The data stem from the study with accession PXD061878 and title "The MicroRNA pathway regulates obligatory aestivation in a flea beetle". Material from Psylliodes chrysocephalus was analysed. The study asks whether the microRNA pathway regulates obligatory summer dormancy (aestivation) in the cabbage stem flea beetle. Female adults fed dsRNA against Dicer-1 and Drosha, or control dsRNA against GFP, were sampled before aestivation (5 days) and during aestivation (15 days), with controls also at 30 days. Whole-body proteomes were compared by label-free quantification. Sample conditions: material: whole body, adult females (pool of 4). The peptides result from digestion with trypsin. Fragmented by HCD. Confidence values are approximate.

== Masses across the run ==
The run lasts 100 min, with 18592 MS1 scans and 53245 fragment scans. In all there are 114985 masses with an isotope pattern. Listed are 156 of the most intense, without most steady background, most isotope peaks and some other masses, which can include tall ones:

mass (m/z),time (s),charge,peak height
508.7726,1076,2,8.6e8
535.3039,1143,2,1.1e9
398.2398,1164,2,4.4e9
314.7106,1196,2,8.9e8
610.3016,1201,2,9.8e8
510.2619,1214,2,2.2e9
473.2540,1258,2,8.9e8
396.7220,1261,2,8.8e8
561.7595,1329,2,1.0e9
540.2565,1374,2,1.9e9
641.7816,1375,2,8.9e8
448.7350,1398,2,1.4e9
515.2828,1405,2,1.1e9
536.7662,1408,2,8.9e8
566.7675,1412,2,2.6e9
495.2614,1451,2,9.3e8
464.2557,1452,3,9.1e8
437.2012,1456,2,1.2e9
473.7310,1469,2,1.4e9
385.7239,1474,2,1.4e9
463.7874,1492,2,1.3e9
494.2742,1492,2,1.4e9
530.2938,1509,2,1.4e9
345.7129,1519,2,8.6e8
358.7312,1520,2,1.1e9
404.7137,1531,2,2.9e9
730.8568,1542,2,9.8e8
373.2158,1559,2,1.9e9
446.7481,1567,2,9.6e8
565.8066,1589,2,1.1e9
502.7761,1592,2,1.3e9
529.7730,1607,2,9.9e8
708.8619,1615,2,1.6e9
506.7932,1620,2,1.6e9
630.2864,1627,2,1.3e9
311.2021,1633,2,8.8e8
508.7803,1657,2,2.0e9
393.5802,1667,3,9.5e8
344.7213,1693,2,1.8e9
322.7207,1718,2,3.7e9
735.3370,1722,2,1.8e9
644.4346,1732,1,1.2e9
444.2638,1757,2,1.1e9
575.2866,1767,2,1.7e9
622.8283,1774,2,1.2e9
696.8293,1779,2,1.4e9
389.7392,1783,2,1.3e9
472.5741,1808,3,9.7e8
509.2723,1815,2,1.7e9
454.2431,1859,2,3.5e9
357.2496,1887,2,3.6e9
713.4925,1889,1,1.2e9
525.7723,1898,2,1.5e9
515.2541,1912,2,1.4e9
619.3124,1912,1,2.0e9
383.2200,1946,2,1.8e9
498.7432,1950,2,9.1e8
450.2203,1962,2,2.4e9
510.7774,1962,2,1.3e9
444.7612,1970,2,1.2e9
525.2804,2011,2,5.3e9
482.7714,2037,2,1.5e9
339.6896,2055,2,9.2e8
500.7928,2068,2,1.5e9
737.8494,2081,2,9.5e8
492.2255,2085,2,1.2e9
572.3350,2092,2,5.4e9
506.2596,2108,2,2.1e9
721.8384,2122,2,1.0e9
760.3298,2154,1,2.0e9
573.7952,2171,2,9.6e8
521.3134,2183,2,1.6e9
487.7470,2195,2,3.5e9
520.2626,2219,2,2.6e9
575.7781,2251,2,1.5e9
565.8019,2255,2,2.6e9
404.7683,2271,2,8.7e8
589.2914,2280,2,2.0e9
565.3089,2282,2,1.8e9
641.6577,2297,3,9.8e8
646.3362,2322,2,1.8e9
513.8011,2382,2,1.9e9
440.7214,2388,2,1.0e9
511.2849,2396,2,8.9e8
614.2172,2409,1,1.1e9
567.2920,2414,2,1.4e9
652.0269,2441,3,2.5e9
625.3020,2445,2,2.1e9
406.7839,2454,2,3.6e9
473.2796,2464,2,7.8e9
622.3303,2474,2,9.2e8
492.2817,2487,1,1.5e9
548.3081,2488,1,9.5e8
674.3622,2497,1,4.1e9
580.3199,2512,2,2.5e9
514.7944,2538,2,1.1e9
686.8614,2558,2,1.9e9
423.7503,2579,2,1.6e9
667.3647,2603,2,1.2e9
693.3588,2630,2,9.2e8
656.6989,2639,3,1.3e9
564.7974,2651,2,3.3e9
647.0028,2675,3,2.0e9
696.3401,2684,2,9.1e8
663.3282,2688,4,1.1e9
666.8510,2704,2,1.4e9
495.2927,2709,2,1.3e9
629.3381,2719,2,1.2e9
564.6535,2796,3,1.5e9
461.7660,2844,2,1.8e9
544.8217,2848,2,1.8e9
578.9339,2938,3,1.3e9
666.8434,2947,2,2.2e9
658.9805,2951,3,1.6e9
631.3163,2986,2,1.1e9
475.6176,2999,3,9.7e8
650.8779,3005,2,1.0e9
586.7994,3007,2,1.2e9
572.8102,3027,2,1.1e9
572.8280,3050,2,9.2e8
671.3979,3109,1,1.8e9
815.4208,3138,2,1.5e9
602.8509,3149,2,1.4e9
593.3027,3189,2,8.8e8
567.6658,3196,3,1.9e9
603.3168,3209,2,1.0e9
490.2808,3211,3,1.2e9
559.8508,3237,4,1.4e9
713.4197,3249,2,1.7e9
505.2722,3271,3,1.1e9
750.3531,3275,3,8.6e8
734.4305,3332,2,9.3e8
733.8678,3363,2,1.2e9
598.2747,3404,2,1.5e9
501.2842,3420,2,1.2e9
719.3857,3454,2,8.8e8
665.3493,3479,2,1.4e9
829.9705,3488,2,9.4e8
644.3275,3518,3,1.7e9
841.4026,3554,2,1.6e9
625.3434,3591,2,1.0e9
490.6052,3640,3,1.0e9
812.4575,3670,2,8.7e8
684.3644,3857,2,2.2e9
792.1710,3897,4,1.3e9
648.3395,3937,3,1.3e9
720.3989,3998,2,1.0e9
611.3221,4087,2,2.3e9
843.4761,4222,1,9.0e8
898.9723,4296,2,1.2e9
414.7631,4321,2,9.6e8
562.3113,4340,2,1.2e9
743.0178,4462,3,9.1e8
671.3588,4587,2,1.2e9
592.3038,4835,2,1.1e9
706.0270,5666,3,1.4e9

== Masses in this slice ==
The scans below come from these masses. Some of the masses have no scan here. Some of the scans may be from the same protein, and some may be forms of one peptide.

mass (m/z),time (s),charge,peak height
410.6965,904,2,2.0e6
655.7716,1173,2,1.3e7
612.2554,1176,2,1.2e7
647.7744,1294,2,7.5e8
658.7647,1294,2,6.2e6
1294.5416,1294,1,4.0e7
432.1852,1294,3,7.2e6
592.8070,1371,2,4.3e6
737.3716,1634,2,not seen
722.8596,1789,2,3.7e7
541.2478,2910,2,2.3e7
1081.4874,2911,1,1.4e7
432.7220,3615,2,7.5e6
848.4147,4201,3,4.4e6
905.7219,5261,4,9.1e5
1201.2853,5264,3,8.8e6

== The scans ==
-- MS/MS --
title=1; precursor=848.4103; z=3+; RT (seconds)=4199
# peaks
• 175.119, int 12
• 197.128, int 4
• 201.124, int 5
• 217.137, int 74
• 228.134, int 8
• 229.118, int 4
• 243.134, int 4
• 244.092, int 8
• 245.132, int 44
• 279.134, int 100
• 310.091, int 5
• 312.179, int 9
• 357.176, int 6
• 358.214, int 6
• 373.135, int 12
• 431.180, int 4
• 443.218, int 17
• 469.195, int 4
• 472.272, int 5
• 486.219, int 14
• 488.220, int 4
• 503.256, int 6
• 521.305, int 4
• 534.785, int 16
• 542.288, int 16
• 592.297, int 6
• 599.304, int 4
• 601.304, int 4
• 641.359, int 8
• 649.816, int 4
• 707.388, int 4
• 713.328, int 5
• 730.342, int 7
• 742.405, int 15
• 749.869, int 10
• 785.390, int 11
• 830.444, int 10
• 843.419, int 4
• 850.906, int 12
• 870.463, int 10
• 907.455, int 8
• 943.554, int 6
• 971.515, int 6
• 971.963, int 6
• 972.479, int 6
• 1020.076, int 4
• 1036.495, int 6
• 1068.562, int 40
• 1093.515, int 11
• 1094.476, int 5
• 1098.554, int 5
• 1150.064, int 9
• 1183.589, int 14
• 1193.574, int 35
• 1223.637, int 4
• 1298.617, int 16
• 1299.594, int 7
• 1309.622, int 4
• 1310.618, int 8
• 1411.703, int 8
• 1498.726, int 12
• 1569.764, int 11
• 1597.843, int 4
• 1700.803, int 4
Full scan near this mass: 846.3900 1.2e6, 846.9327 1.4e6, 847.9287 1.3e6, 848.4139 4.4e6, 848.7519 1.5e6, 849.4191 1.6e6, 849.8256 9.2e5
Peaks accounted for:
- 175.12: y1
- 312.18: y2
- 443.22: y3
- 542.29: y4
- 641.36: y5
- 742.41: y6
- 870.46: y7
- 971.52: y8
- 1068.56: y9
- 534.79: y9^2
- 1183.59: y10
- 592.30: y10^2
- 1298.62: y11
- 649.82: y11^2
- 1411.70: y12
- 1498.73: y13
- 749.87: y13^2
- 1569.76: y14
- 785.39: y14^2
- 1700.80: y15
- 850.91: y15^2
- 907.46: y16^2
- 971.96: y17^2
- 1036.50: y18^2
- 1093.52: y19^2
- 1150.06: y20^2
- 245.13: b2
- 358.21: b3
- 601.30: b5
- 730.34: b6
- 843.42: b7
- 713.33: b6-17
- 217.14: a2
- 201.12: internal SL
- 228.13: internal IN
- 229.12: internal LD
- 243.13: internal EL
- 244.09: internal NE
- 357.18: internal INE
- 373.14: internal NEE
- 431.18: internal SLDD
- 486.22: internal INEE
Leading candidate: MIINEELMASLDDPTQTVVMHR
Confidence in the match: 90%
Other candidates: none
Protein: Eukaryotic translation initiation factor 3 subunit C (PSYICH_LOCUS3483, A0A9P0CEL0)

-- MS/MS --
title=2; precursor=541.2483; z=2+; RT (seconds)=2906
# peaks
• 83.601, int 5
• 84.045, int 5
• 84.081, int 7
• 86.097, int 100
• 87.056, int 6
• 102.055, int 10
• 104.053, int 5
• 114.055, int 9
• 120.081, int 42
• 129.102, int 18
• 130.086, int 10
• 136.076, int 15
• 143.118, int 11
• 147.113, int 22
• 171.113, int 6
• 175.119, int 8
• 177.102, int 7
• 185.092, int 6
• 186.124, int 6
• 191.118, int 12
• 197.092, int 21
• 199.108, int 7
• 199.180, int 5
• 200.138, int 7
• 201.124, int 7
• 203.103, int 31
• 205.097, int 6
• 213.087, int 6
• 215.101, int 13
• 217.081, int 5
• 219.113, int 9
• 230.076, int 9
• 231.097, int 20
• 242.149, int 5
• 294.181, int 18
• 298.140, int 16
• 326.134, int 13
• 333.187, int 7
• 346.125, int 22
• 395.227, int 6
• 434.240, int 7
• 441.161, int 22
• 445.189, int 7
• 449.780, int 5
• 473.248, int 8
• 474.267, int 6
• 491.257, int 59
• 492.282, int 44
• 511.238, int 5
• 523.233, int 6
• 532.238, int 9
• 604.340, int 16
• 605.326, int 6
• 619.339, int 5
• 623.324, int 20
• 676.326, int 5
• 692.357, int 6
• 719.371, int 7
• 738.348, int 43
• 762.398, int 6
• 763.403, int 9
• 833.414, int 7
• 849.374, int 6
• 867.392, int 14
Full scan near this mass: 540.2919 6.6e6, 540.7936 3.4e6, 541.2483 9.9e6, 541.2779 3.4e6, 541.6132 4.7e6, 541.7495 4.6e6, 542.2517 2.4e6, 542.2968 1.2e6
Peaks accounted for:
- 147.11: y1
- 294.18: y2
- 395.23: y3
- 492.28: y4
- 623.32: y5
- 738.35: y6
- 867.39: y7
- 114.06: b1
- 215.10: b2
- 129.10: y1-18
- 130.09: y1-17
- 474.27: y4-18
- 849.37: y7-18
- 197.09: b2-18
- 326.13: b3-18
- 441.16: b4-18
- 532.24: precursor-18^2
- 346.13: internal TED
- 84.05: immonium E-18
- 84.08: immonium K-17
- 102.06: immonium E
- 104.05: immonium M
- 120.08: immonium F
Leading candidate: (+42.01)-ATEDMPTFK
Confidence in the match: 99%
Other candidates: none
Protein: GTP-binding nuclear protein (PSYICH_LOCUS1538, A0A9P0G8L5)

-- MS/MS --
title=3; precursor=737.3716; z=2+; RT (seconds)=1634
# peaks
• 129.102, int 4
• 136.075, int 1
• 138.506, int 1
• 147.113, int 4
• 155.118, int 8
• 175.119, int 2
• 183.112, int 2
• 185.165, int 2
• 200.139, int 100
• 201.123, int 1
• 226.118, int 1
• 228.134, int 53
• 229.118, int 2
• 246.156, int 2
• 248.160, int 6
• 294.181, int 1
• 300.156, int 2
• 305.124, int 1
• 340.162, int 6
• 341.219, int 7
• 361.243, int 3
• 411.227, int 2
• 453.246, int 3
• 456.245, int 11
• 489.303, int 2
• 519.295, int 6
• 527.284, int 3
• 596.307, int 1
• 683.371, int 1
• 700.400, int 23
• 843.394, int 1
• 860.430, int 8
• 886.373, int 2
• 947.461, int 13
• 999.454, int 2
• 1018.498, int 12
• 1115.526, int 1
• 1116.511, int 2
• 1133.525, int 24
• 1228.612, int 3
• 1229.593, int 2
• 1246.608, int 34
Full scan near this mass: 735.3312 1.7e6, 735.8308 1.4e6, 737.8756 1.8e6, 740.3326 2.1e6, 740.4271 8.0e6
Peaks accounted for:
- 147.11: y1
- 248.16: y2
- 361.24: y3
- 489.30: y4
- 700.40: y6
- 860.43: y7
- 947.46: y8
- 1018.50: y9
- 1133.53: y10
- 1246.61: y11
- 228.13: b2
- 341.22: b3
- 456.25: b4
- 527.28: b5
- 129.10: y1-18
- 683.37: y6-17
- 1229.59: y11-17
- 596.31: b6-18
- 200.14: a2
- 201.12: internal LD-28
- 229.12: internal LD
- 300.16: internal LDA
- 340.16: internal PNQ
- 453.25: internal PNQI
Leading candidate: (+57.02)-AVLDASC(+57.02)PNQITK
Confidence in the match: 65%
Other candidates: none
Protein: Uncharacterized protein (PSYICH_LOCUS2983, A0A9P0CMK9), if the peptide is right

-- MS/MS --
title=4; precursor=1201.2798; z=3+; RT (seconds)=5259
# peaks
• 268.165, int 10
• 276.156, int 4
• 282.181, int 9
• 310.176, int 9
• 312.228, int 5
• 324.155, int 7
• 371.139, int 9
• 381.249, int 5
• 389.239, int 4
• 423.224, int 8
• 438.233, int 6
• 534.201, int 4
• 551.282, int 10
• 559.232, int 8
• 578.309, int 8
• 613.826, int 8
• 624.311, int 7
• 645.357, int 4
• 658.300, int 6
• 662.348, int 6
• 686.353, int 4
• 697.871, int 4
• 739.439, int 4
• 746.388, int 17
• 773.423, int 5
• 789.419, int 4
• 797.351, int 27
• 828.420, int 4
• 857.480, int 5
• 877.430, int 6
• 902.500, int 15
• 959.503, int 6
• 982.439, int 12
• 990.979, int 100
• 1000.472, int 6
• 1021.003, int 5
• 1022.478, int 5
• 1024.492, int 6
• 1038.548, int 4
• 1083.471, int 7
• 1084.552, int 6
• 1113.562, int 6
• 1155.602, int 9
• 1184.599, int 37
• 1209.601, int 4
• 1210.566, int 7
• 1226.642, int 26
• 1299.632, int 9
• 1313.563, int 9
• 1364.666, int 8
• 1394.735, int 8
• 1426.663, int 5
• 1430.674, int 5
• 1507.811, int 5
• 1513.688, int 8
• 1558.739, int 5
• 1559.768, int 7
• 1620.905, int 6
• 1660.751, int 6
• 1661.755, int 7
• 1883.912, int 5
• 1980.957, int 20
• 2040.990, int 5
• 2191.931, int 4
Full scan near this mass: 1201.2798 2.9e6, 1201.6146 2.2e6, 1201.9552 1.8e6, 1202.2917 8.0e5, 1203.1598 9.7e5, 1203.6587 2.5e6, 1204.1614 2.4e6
Peaks accounted for:
- 276.16: y2
- 389.24: y3
- 645.36: y5
- 773.42: y6
- 959.50: y7
- 1184.60: y9
- 1299.63: y10
- 1430.67: y11
- 1558.74: y12
- 1883.91: y15
- 1980.96: y16
- 990.98: y16^2
- 1084.55: b10
- 1155.60: b11
- 1226.64: b12
- 1394.74: b14
- 1507.81: b15
- 1620.91: b16
- 1209.60: b12-17
- 282.18: internal PAL
- 324.16: internal PPE
- 423.22: internal PPEV
- 551.28: internal PPEVQ
- 686.35: internal PNLDFV
Leading candidate: LIGDPNLDFVAAPALLPPEVQMDPQWQQQIEK as its M+1 isotope
Confidence in the match: 99%
Other candidates: none
Protein: GTP-binding nuclear protein (PSYICH_LOCUS1538, A0A9P0G8L5)

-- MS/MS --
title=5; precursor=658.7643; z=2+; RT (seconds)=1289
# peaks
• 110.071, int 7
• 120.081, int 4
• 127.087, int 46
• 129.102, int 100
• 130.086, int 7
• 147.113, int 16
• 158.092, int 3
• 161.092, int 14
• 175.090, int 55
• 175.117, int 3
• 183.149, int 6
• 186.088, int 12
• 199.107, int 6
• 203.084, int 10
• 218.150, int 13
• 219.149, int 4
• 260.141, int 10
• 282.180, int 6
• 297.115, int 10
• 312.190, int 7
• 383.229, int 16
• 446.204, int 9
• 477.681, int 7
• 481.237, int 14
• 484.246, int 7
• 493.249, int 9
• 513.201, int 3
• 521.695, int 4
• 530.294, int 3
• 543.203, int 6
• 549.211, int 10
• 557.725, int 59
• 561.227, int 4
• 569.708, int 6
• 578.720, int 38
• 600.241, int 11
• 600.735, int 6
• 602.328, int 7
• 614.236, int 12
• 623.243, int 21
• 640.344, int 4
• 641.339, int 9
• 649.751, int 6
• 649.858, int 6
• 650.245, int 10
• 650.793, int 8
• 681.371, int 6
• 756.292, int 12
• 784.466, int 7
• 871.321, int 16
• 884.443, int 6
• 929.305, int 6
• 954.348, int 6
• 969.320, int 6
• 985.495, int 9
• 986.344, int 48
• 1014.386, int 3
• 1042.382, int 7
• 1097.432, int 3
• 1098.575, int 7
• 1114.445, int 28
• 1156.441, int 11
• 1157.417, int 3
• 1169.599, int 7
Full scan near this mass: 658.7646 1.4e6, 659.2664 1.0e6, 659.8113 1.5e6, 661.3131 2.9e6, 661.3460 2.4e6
Peaks accounted for:
- 161.09: y2
- 756.29: y7
- 871.32: y8
- 986.34: y9
- 1114.45: y10
- 557.73: y10^2
- 623.24: y11^2
- 203.08: b2
- 446.20: b4
- 561.23: b5
- 929.31: b8
- 1042.38: b9
- 521.70: b9^2
- 1156.44: b10
- 578.72: b10^2
- 614.24: b11^2
- 969.32: y9-17
- 1097.43: y10-17
- 549.21: y10-17^2
- 569.71: b10-18^2
- 175.09: a2
- 649.75: precursor-18^2
- 650.25: precursor-17^2
- 158.09: internal NA-28
- 186.09: internal NA
- 260.14: internal MK
Leading candidate: AMKDDC(+57.02)DALNAA, carrying a sodium ion in place of a proton (+21.982 Da) at an undetermined site
Confidence in the match: 90%
Other candidates: none
Protein: Uncharacterized protein (PSYICH_LOCUS2983, A0A9P0CMK9)

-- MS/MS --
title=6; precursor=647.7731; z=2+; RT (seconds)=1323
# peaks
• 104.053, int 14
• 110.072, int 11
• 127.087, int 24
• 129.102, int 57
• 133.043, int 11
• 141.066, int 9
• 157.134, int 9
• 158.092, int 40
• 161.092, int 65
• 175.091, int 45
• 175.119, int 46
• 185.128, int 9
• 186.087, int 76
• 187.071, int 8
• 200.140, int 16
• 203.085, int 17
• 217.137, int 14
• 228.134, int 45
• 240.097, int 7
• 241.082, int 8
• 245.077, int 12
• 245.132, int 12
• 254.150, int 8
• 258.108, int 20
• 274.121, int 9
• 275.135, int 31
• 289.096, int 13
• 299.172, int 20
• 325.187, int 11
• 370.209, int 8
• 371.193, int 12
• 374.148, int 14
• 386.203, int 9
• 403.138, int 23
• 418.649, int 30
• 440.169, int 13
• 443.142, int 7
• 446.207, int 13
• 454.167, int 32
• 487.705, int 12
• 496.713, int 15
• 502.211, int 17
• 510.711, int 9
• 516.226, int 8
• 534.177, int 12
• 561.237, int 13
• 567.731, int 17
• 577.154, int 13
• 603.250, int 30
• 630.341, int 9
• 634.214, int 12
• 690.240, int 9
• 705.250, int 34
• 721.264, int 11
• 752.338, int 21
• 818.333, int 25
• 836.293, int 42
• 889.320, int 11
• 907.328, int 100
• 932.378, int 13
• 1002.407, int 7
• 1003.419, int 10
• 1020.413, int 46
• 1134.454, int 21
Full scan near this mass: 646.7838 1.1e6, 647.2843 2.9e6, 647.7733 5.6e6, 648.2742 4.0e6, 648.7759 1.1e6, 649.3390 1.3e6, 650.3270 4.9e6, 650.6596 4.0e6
Against scan 5, this peptide measures about 21.98 Da lighter. Shared peaks include that scan's b2, b4, b5 and y2. Moved by the same mass, divided by the ion's charge: that scan's b8 to 907.33, b9 to 1020.41, b9^2 to 510.71, b10 to 1134.45, b10^2 to 567.73.
Peaks accounted for:
- 161.09: y2
- 275.14: y3
- 203.09: b2
- 446.21: b4
- 561.24: b5
- 721.26: b6
- 836.29: b7
- 418.65: b7^2
- 907.33: b8
- 454.17: b8^2
- 1020.41: b9
- 510.71: b9^2
- 1134.45: b10
- 567.73: b10^2
- 603.25: b11^2
- 258.11: y3-17
- 370.21: y4-18
- 371.19: y4-17
- 889.32: b8-18
- 1002.41: b9-18
- 175.09: a2
- 157.13: internal AL-28
- 158.09: internal NA-28
- 185.13: internal AL
- 186.09: internal NA
- 187.07: internal DA
- 200.14: internal LN-28
- 228.13: internal LN
- 299.17: internal ALN
- 104.05: immonium M
- 133.04: immonium C(cam)
Leading candidate: AMKDDC(+57.02)DALNAA
Confidence in the match: 99%
Other candidates: none
Protein: Uncharacterized protein (PSYICH_LOCUS2983, A0A9P0CMK9)

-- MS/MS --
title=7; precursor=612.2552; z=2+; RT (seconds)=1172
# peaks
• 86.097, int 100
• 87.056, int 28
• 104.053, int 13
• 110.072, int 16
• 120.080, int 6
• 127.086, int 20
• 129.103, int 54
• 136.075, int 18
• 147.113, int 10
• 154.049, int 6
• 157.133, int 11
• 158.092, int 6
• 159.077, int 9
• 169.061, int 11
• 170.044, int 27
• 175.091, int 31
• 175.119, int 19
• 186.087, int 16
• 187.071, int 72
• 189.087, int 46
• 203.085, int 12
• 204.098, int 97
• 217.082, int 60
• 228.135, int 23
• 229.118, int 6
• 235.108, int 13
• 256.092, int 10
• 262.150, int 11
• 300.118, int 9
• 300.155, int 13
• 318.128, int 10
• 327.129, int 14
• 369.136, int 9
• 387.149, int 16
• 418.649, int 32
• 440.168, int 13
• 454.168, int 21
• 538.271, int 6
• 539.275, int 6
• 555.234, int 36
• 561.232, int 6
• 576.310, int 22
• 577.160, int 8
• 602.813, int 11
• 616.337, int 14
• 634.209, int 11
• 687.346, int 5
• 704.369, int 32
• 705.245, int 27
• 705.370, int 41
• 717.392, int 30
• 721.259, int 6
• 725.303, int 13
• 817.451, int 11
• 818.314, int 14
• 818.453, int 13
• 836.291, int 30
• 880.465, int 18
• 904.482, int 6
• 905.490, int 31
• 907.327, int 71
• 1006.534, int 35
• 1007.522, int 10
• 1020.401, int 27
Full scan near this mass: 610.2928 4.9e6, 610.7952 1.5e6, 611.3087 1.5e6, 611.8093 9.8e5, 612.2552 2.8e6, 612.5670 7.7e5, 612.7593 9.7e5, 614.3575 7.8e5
Against scan 6, this peptide measures about 71.04 Da lighter. Shared peaks include scan 6's b2, b5, b6, b7, b7^2, b8 and b8^2. Shifted by that mass: scan 6's y3 to 204.10 (y2 here).
Peaks accounted for:
- 204.10: y2
- 203.09: b2
- 561.23: b5
- 721.26: b6
- 836.29: b7
- 418.65: b7^2
- 907.33: b8
- 454.17: b8^2
- 186.09: y2-18
- 187.07: y2-17
- 300.16: y3-17
- 175.09: a2
- 86.10: immonium L/I
- 87.06: immonium N
- 104.05: immonium M
Leading candidate: AMKDDC(+57.02)DALNA
Confidence in the match: 99%
Other candidates: none
Protein: Uncharacterized protein (PSYICH_LOCUS2983, A0A9P0CMK9)

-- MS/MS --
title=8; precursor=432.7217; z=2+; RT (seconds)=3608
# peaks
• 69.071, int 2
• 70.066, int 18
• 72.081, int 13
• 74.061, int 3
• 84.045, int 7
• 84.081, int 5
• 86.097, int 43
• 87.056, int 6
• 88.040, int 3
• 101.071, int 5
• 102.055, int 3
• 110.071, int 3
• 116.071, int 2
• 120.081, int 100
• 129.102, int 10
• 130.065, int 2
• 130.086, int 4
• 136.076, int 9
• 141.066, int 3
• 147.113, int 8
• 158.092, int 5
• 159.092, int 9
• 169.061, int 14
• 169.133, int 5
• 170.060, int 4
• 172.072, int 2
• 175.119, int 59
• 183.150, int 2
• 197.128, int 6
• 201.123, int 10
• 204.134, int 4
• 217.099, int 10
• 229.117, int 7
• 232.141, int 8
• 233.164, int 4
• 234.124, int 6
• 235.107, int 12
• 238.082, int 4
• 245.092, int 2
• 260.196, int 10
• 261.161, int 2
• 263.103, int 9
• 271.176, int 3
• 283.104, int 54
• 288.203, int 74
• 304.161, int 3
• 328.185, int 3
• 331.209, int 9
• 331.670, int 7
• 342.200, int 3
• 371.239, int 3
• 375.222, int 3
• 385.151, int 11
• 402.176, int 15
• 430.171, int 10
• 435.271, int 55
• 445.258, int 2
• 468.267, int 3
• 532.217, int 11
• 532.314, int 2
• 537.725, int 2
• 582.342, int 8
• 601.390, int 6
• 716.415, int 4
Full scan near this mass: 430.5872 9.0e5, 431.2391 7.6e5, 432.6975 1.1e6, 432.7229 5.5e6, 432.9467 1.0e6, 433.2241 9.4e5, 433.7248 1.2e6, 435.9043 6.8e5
Peaks accounted for:
- 175.12: y1
- 288.20: y2
- 435.27: y3
- 582.34: y4
- 169.06: b2
- 283.10: b3
- 430.17: b4
- 158.09: y1-17
- 271.18: y2-17
- 84.05: a1
- 141.07: a2
- 402.18: a4
- 172.07: internal GN
- 233.16: internal FL-28
- 261.16: internal FL
- 86.10: immonium L/I
- 87.06: immonium N
- 101.07: immonium Q
- 120.08: immonium F
Leading candidate: (-17.03)-QGNFFLR
Confidence in the match: 98%
Other candidates: none
Protein: Eukaryotic translation initiation factor 3 subunit C (PSYICH_LOCUS3483, A0A9P0CEL0)

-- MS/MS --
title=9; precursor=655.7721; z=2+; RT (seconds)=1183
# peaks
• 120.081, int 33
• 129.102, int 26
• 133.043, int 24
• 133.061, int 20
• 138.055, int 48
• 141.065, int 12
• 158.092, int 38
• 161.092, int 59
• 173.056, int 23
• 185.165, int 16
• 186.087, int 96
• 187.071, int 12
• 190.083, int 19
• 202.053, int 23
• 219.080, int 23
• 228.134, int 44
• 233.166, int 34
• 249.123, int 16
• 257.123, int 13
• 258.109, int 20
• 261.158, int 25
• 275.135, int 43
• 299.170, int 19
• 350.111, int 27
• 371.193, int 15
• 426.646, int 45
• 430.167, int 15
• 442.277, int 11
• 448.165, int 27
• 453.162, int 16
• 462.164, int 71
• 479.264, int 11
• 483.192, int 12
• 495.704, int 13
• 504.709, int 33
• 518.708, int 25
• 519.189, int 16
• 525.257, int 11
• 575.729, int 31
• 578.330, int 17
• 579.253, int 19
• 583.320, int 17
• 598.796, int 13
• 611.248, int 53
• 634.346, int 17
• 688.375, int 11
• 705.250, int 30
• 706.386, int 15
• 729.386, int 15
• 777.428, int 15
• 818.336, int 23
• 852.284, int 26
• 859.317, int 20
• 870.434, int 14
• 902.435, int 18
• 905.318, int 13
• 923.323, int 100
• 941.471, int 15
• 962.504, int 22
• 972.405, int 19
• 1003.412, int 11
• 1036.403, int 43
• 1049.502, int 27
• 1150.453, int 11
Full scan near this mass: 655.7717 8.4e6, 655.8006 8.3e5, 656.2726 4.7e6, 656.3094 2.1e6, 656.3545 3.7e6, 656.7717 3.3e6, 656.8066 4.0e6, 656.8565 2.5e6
Compared with scan 6, the neutral mass is about 16.00 Da heavier. Shared peaks include that scan's y2 and y3. Shifted by that mass, divided by the ion's charge: scan 6's b2 to 219.08, b7 to 852.28, b7^2 to 426.65, b8 to 923.32, b8^2 to 462.16.
Peaks accounted for:
- 161.09: y2
- 275.14: y3
- 219.08: b2
- 852.28: b7
- 426.65: b7^2
- 923.32: b8
- 462.16: b8^2
- 1036.40: b9
- 518.71: b9^2
- 1150.45: b10
- 575.73: b10^2
- 611.25: b11^2
- 257.12: y3-18
- 258.11: y3-17
- 371.19: y4-17
- 905.32: b8-18
- 453.16: b8-18^2
- 972.41: b9-64
- 299.17: internal ALN
- 519.19: internal KDDC(+57.02)
- 133.04: immonium C(cam)
Leading candidate: AM(+15.99)KDDC(+57.02)DALNAA
Confidence in the match: 99%
Other candidates: none
Protein: Uncharacterized protein (PSYICH_LOCUS2983, A0A9P0CMK9)

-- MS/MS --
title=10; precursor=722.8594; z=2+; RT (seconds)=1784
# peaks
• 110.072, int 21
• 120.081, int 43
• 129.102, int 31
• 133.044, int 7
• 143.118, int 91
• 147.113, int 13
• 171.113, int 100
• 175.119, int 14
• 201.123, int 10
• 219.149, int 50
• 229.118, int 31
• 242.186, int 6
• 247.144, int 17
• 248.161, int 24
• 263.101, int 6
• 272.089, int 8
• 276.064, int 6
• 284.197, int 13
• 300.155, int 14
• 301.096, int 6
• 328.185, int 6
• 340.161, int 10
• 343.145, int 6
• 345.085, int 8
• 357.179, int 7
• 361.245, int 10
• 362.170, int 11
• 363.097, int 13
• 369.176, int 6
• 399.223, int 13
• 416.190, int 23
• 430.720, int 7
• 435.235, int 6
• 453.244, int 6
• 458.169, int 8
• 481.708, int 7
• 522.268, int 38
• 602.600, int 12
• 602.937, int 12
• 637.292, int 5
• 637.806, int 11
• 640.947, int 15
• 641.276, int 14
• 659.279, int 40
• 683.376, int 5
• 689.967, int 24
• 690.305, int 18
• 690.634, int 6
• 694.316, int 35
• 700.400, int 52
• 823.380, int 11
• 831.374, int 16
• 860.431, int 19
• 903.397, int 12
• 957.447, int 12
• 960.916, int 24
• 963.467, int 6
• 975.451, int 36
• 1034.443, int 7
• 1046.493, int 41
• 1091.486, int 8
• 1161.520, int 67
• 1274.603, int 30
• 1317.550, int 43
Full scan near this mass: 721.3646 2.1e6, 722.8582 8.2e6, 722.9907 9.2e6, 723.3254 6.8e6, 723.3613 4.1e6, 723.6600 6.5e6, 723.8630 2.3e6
Peaks accounted for:
- 147.11: y1
- 248.16: y2
- 361.25: y3
- 700.40: y6
- 860.43: y7
- 430.72: y7^2
- 975.45: y8
- 1046.49: y9
- 1161.52: y10
- 1274.60: y11
- 637.81: y11^2
- 171.11: b2
- 284.20: b3
- 399.22: b4
- 129.10: y1-18
- 683.38: y6-17
- 957.45: y8-18
- 143.12: a2
- 201.12: internal LD-28
- 229.12: internal LD
- 276.06: internal S(+27.99)C(+57.02)
- 300.16: internal LDA
- 328.19: internal VLD
- 340.16: internal PNQ
- 453.24: internal PNQI
- 133.04: immonium C(cam)
Leading candidate: AVLDAS(+27.99)C(+57.02)PNQITK
Confidence in the match: 90%
Other candidates: none
Protein: Uncharacterized protein (PSYICH_LOCUS2983, A0A9P0CMK9)

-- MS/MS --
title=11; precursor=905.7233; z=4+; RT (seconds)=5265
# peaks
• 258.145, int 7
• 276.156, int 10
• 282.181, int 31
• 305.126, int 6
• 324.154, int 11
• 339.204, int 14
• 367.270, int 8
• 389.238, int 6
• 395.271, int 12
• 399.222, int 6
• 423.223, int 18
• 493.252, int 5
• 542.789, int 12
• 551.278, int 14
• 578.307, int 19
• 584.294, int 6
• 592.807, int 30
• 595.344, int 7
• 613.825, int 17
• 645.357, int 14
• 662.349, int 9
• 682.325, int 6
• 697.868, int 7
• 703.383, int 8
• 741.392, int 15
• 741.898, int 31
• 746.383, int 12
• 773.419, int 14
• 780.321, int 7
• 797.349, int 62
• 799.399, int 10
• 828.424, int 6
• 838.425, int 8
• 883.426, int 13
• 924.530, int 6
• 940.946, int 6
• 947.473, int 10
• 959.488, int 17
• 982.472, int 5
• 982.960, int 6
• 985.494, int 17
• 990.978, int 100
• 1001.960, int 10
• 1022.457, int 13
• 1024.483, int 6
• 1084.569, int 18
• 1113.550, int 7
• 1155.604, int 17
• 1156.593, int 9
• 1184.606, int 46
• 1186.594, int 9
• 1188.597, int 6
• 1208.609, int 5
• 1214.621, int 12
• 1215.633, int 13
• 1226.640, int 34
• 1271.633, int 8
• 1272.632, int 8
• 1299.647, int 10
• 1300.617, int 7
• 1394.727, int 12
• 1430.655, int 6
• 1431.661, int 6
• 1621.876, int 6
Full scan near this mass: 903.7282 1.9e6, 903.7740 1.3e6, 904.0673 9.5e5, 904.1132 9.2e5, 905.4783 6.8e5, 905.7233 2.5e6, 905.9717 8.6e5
Peaks accounted for:
- 276.16: y2
- 389.24: y3
- 645.36: y5
- 773.42: y6
- 959.49: y7
- 1184.61: y9
- 592.81: y9^2
- 1299.65: y10
- 399.22: b4
- 838.43: b8
- 985.49: b9
- 1084.57: b10
- 1155.60: b11
- 1226.64: b12
- 1394.73: b14
- 258.15: y2-18
- 584.29: y9-17^2
- 282.18: internal PAL
- 324.15: internal PPE
- 339.20: internal VAAP
- 423.22: internal PPEV
- 551.28: internal PPEVQ
Leading candidate: LIGDPNLDFVAAPALLPPEVQM(+15.99)DPQWQQQIEK as its M+3 isotope
Confidence in the match: 75%
Other candidates: none
Protein: GTP-binding nuclear protein (PSYICH_LOCUS1538, A0A9P0G8L5), if the peptide is right

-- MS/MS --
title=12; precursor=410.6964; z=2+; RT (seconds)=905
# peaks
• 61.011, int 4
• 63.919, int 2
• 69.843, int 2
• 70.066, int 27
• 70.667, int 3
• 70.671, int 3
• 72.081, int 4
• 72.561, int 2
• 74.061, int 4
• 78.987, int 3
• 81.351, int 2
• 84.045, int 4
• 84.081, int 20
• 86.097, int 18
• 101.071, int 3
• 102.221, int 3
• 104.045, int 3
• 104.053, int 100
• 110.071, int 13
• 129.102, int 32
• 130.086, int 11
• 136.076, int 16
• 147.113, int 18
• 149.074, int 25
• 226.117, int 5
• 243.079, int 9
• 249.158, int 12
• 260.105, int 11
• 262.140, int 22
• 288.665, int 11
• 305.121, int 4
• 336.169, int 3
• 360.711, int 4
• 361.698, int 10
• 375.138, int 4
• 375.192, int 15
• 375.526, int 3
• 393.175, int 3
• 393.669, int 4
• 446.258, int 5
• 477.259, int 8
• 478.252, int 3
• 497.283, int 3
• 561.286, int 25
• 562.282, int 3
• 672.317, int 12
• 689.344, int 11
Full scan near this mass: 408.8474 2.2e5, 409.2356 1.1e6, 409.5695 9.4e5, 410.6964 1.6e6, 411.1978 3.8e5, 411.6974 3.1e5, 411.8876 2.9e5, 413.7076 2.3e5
Peaks accounted for:
- 147.11: y1
- 262.14: y2
- 446.26: y4
- 561.29: y5
- 689.34: y6
- 260.11: b2
- 375.14: b3
- 129.10: y1-18
- 130.09: y1-17
- 672.32: y6-17
- 336.17: y6-18^2
- 243.08: b2-17
- 84.05: immonium Q-17
- 84.08: immonium K-17
- 86.10: immonium L/I
- 101.07: immonium Q
- 104.05: immonium M
Leading candidate: MQDAIDK
Confidence in the match: 99%
Other candidates: none
Protein: Uncharacterized protein (PSYICH_LOCUS2983, A0A9P0CMK9)

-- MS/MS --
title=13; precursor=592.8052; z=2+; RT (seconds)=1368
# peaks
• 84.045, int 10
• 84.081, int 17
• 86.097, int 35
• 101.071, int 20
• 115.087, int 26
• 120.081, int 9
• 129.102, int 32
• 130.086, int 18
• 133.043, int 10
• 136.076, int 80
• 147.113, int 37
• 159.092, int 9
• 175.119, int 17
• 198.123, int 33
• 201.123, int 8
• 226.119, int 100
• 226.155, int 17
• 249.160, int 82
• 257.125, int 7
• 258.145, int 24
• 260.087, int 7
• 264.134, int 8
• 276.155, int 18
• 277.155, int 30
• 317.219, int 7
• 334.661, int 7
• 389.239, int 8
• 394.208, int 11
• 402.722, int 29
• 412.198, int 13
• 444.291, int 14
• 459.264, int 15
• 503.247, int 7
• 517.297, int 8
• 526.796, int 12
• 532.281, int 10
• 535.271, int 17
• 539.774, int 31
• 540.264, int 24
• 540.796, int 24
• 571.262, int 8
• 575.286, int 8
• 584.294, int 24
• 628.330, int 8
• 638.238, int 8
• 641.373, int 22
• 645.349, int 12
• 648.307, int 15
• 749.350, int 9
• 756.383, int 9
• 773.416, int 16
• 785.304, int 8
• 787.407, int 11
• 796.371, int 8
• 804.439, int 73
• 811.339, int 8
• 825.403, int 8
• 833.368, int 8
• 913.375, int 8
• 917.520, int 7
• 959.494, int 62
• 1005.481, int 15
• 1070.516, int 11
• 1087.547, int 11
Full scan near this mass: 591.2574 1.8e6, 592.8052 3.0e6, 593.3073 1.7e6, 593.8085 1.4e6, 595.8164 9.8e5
Peaks accounted for:
- 147.11: y1
- 276.16: y2
- 389.24: y3
- 517.30: y4
- 645.35: y5
- 773.42: y6
- 959.49: y7
- 1087.55: y8
- 226.12: b2
- 412.20: b3
- 796.37: b6
- 129.10: y1-18
- 130.09: y1-17
- 258.15: y2-18
- 628.33: y5-17
- 756.38: y6-17
- 1070.52: y8-17
- 535.27: y8-18^2
- 198.12: a2
- 584.29: precursor-17^2
- 571.26: internal QWQQ
- 84.05: immonium E-18
- 84.08: immonium K-17
- 86.10: immonium L/I
- 101.07: immonium Q
- 159.09: immonium W
Leading candidate: PQWQQQIEK
Confidence in the match: 99%
Other candidates: none
Protein: GTP-binding nuclear protein (PSYICH_LOCUS1538, A0A9P0G8L5)

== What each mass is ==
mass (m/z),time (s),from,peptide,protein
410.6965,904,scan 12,MQDAIDK,Uncharacterized protein (A0A9P0CMK9)
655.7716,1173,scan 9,AM(+15.99)KDDC(+57.02)DALNAA,Uncharacterized protein (A0A9P0CMK9)
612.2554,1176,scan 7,AMKDDC(+57.02)DALNA,Uncharacterized protein (A0A9P0CMK9)
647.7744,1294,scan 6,AMKDDC(+57.02)DALNAA,Uncharacterized protein (A0A9P0CMK9)
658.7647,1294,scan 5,AMKDDC(+57.02)DALNAA with a sodium ion in place of a proton (+21.982 Da); the site is not settled,Uncharacterized protein (A0A9P0CMK9)
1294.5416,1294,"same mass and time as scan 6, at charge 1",AMKDDC(+57.02)DALNAA,Uncharacterized protein (A0A9P0CMK9)
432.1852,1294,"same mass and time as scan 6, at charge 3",AMKDDC(+57.02)DALNAA,Uncharacterized protein (A0A9P0CMK9)
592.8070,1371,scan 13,PQWQQQIEK,GTP-binding nuclear protein (A0A9P0G8L5)
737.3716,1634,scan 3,(+57.02)-AVLDASC(+57.02)PNQITK (uncertain),"Uncharacterized protein (A0A9P0CMK9), if the peptide is right"
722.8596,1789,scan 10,AVLDAS(+27.99)C(+57.02)PNQITK,Uncharacterized protein (A0A9P0CMK9)
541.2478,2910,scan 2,(+42.01)-ATEDMPTFK,GTP-binding nuclear protein (A0A9P0G8L5)
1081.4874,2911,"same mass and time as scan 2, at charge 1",(+42.01)-ATEDMPTFK,GTP-binding nuclear protein (A0A9P0G8L5)
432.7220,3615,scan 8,(-17.03)-QGNFFLR,Eukaryotic translation initiation factor 3 subunit C (A0A9P0CEL0)
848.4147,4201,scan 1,MIINEELMASLDDPTQTVVMHR,Eukaryotic translation initiation factor 3 subunit C (A0A9P0CEL0)
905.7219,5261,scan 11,LIGDPNLDFVAAPALLPPEVQM(+15.99)DPQWQQQIEK as its M+3 isotope (uncertain),"GTP-binding nuclear protein (A0A9P0G8L5), if the peptide is right"
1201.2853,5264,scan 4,LIGDPNLDFVAAPALLPPEVQMDPQWQQQIEK as its M+1 isotope,GTP-binding nuclear protein (A0A9P0G8L5)

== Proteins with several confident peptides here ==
- Scans 1 and 8: 2 peptides of Eukaryotic translation initiation factor 3 subunit C (PSYICH_LOCUS3483, A0A9P0CEL0). These scans cover residues 796-817 and 849-855 of its 896 residues.
- Scans 2, 4 and 13: 3 peptides of GTP-binding nuclear protein (PSYICH_LOCUS1538, A0A9P0G8L5). These scans cover residues 2-10 and 166-197 of its 214 residues. Scan 11 may belong here too.
- Scans 5, 6, 7, 9, 10 and 12: 4 peptides of Uncharacterized protein (PSYICH_LOCUS2983, A0A9P0CMK9). These scans cover residues 194-206 and 212-230 of its 230 residues. Scan 3 may belong here too.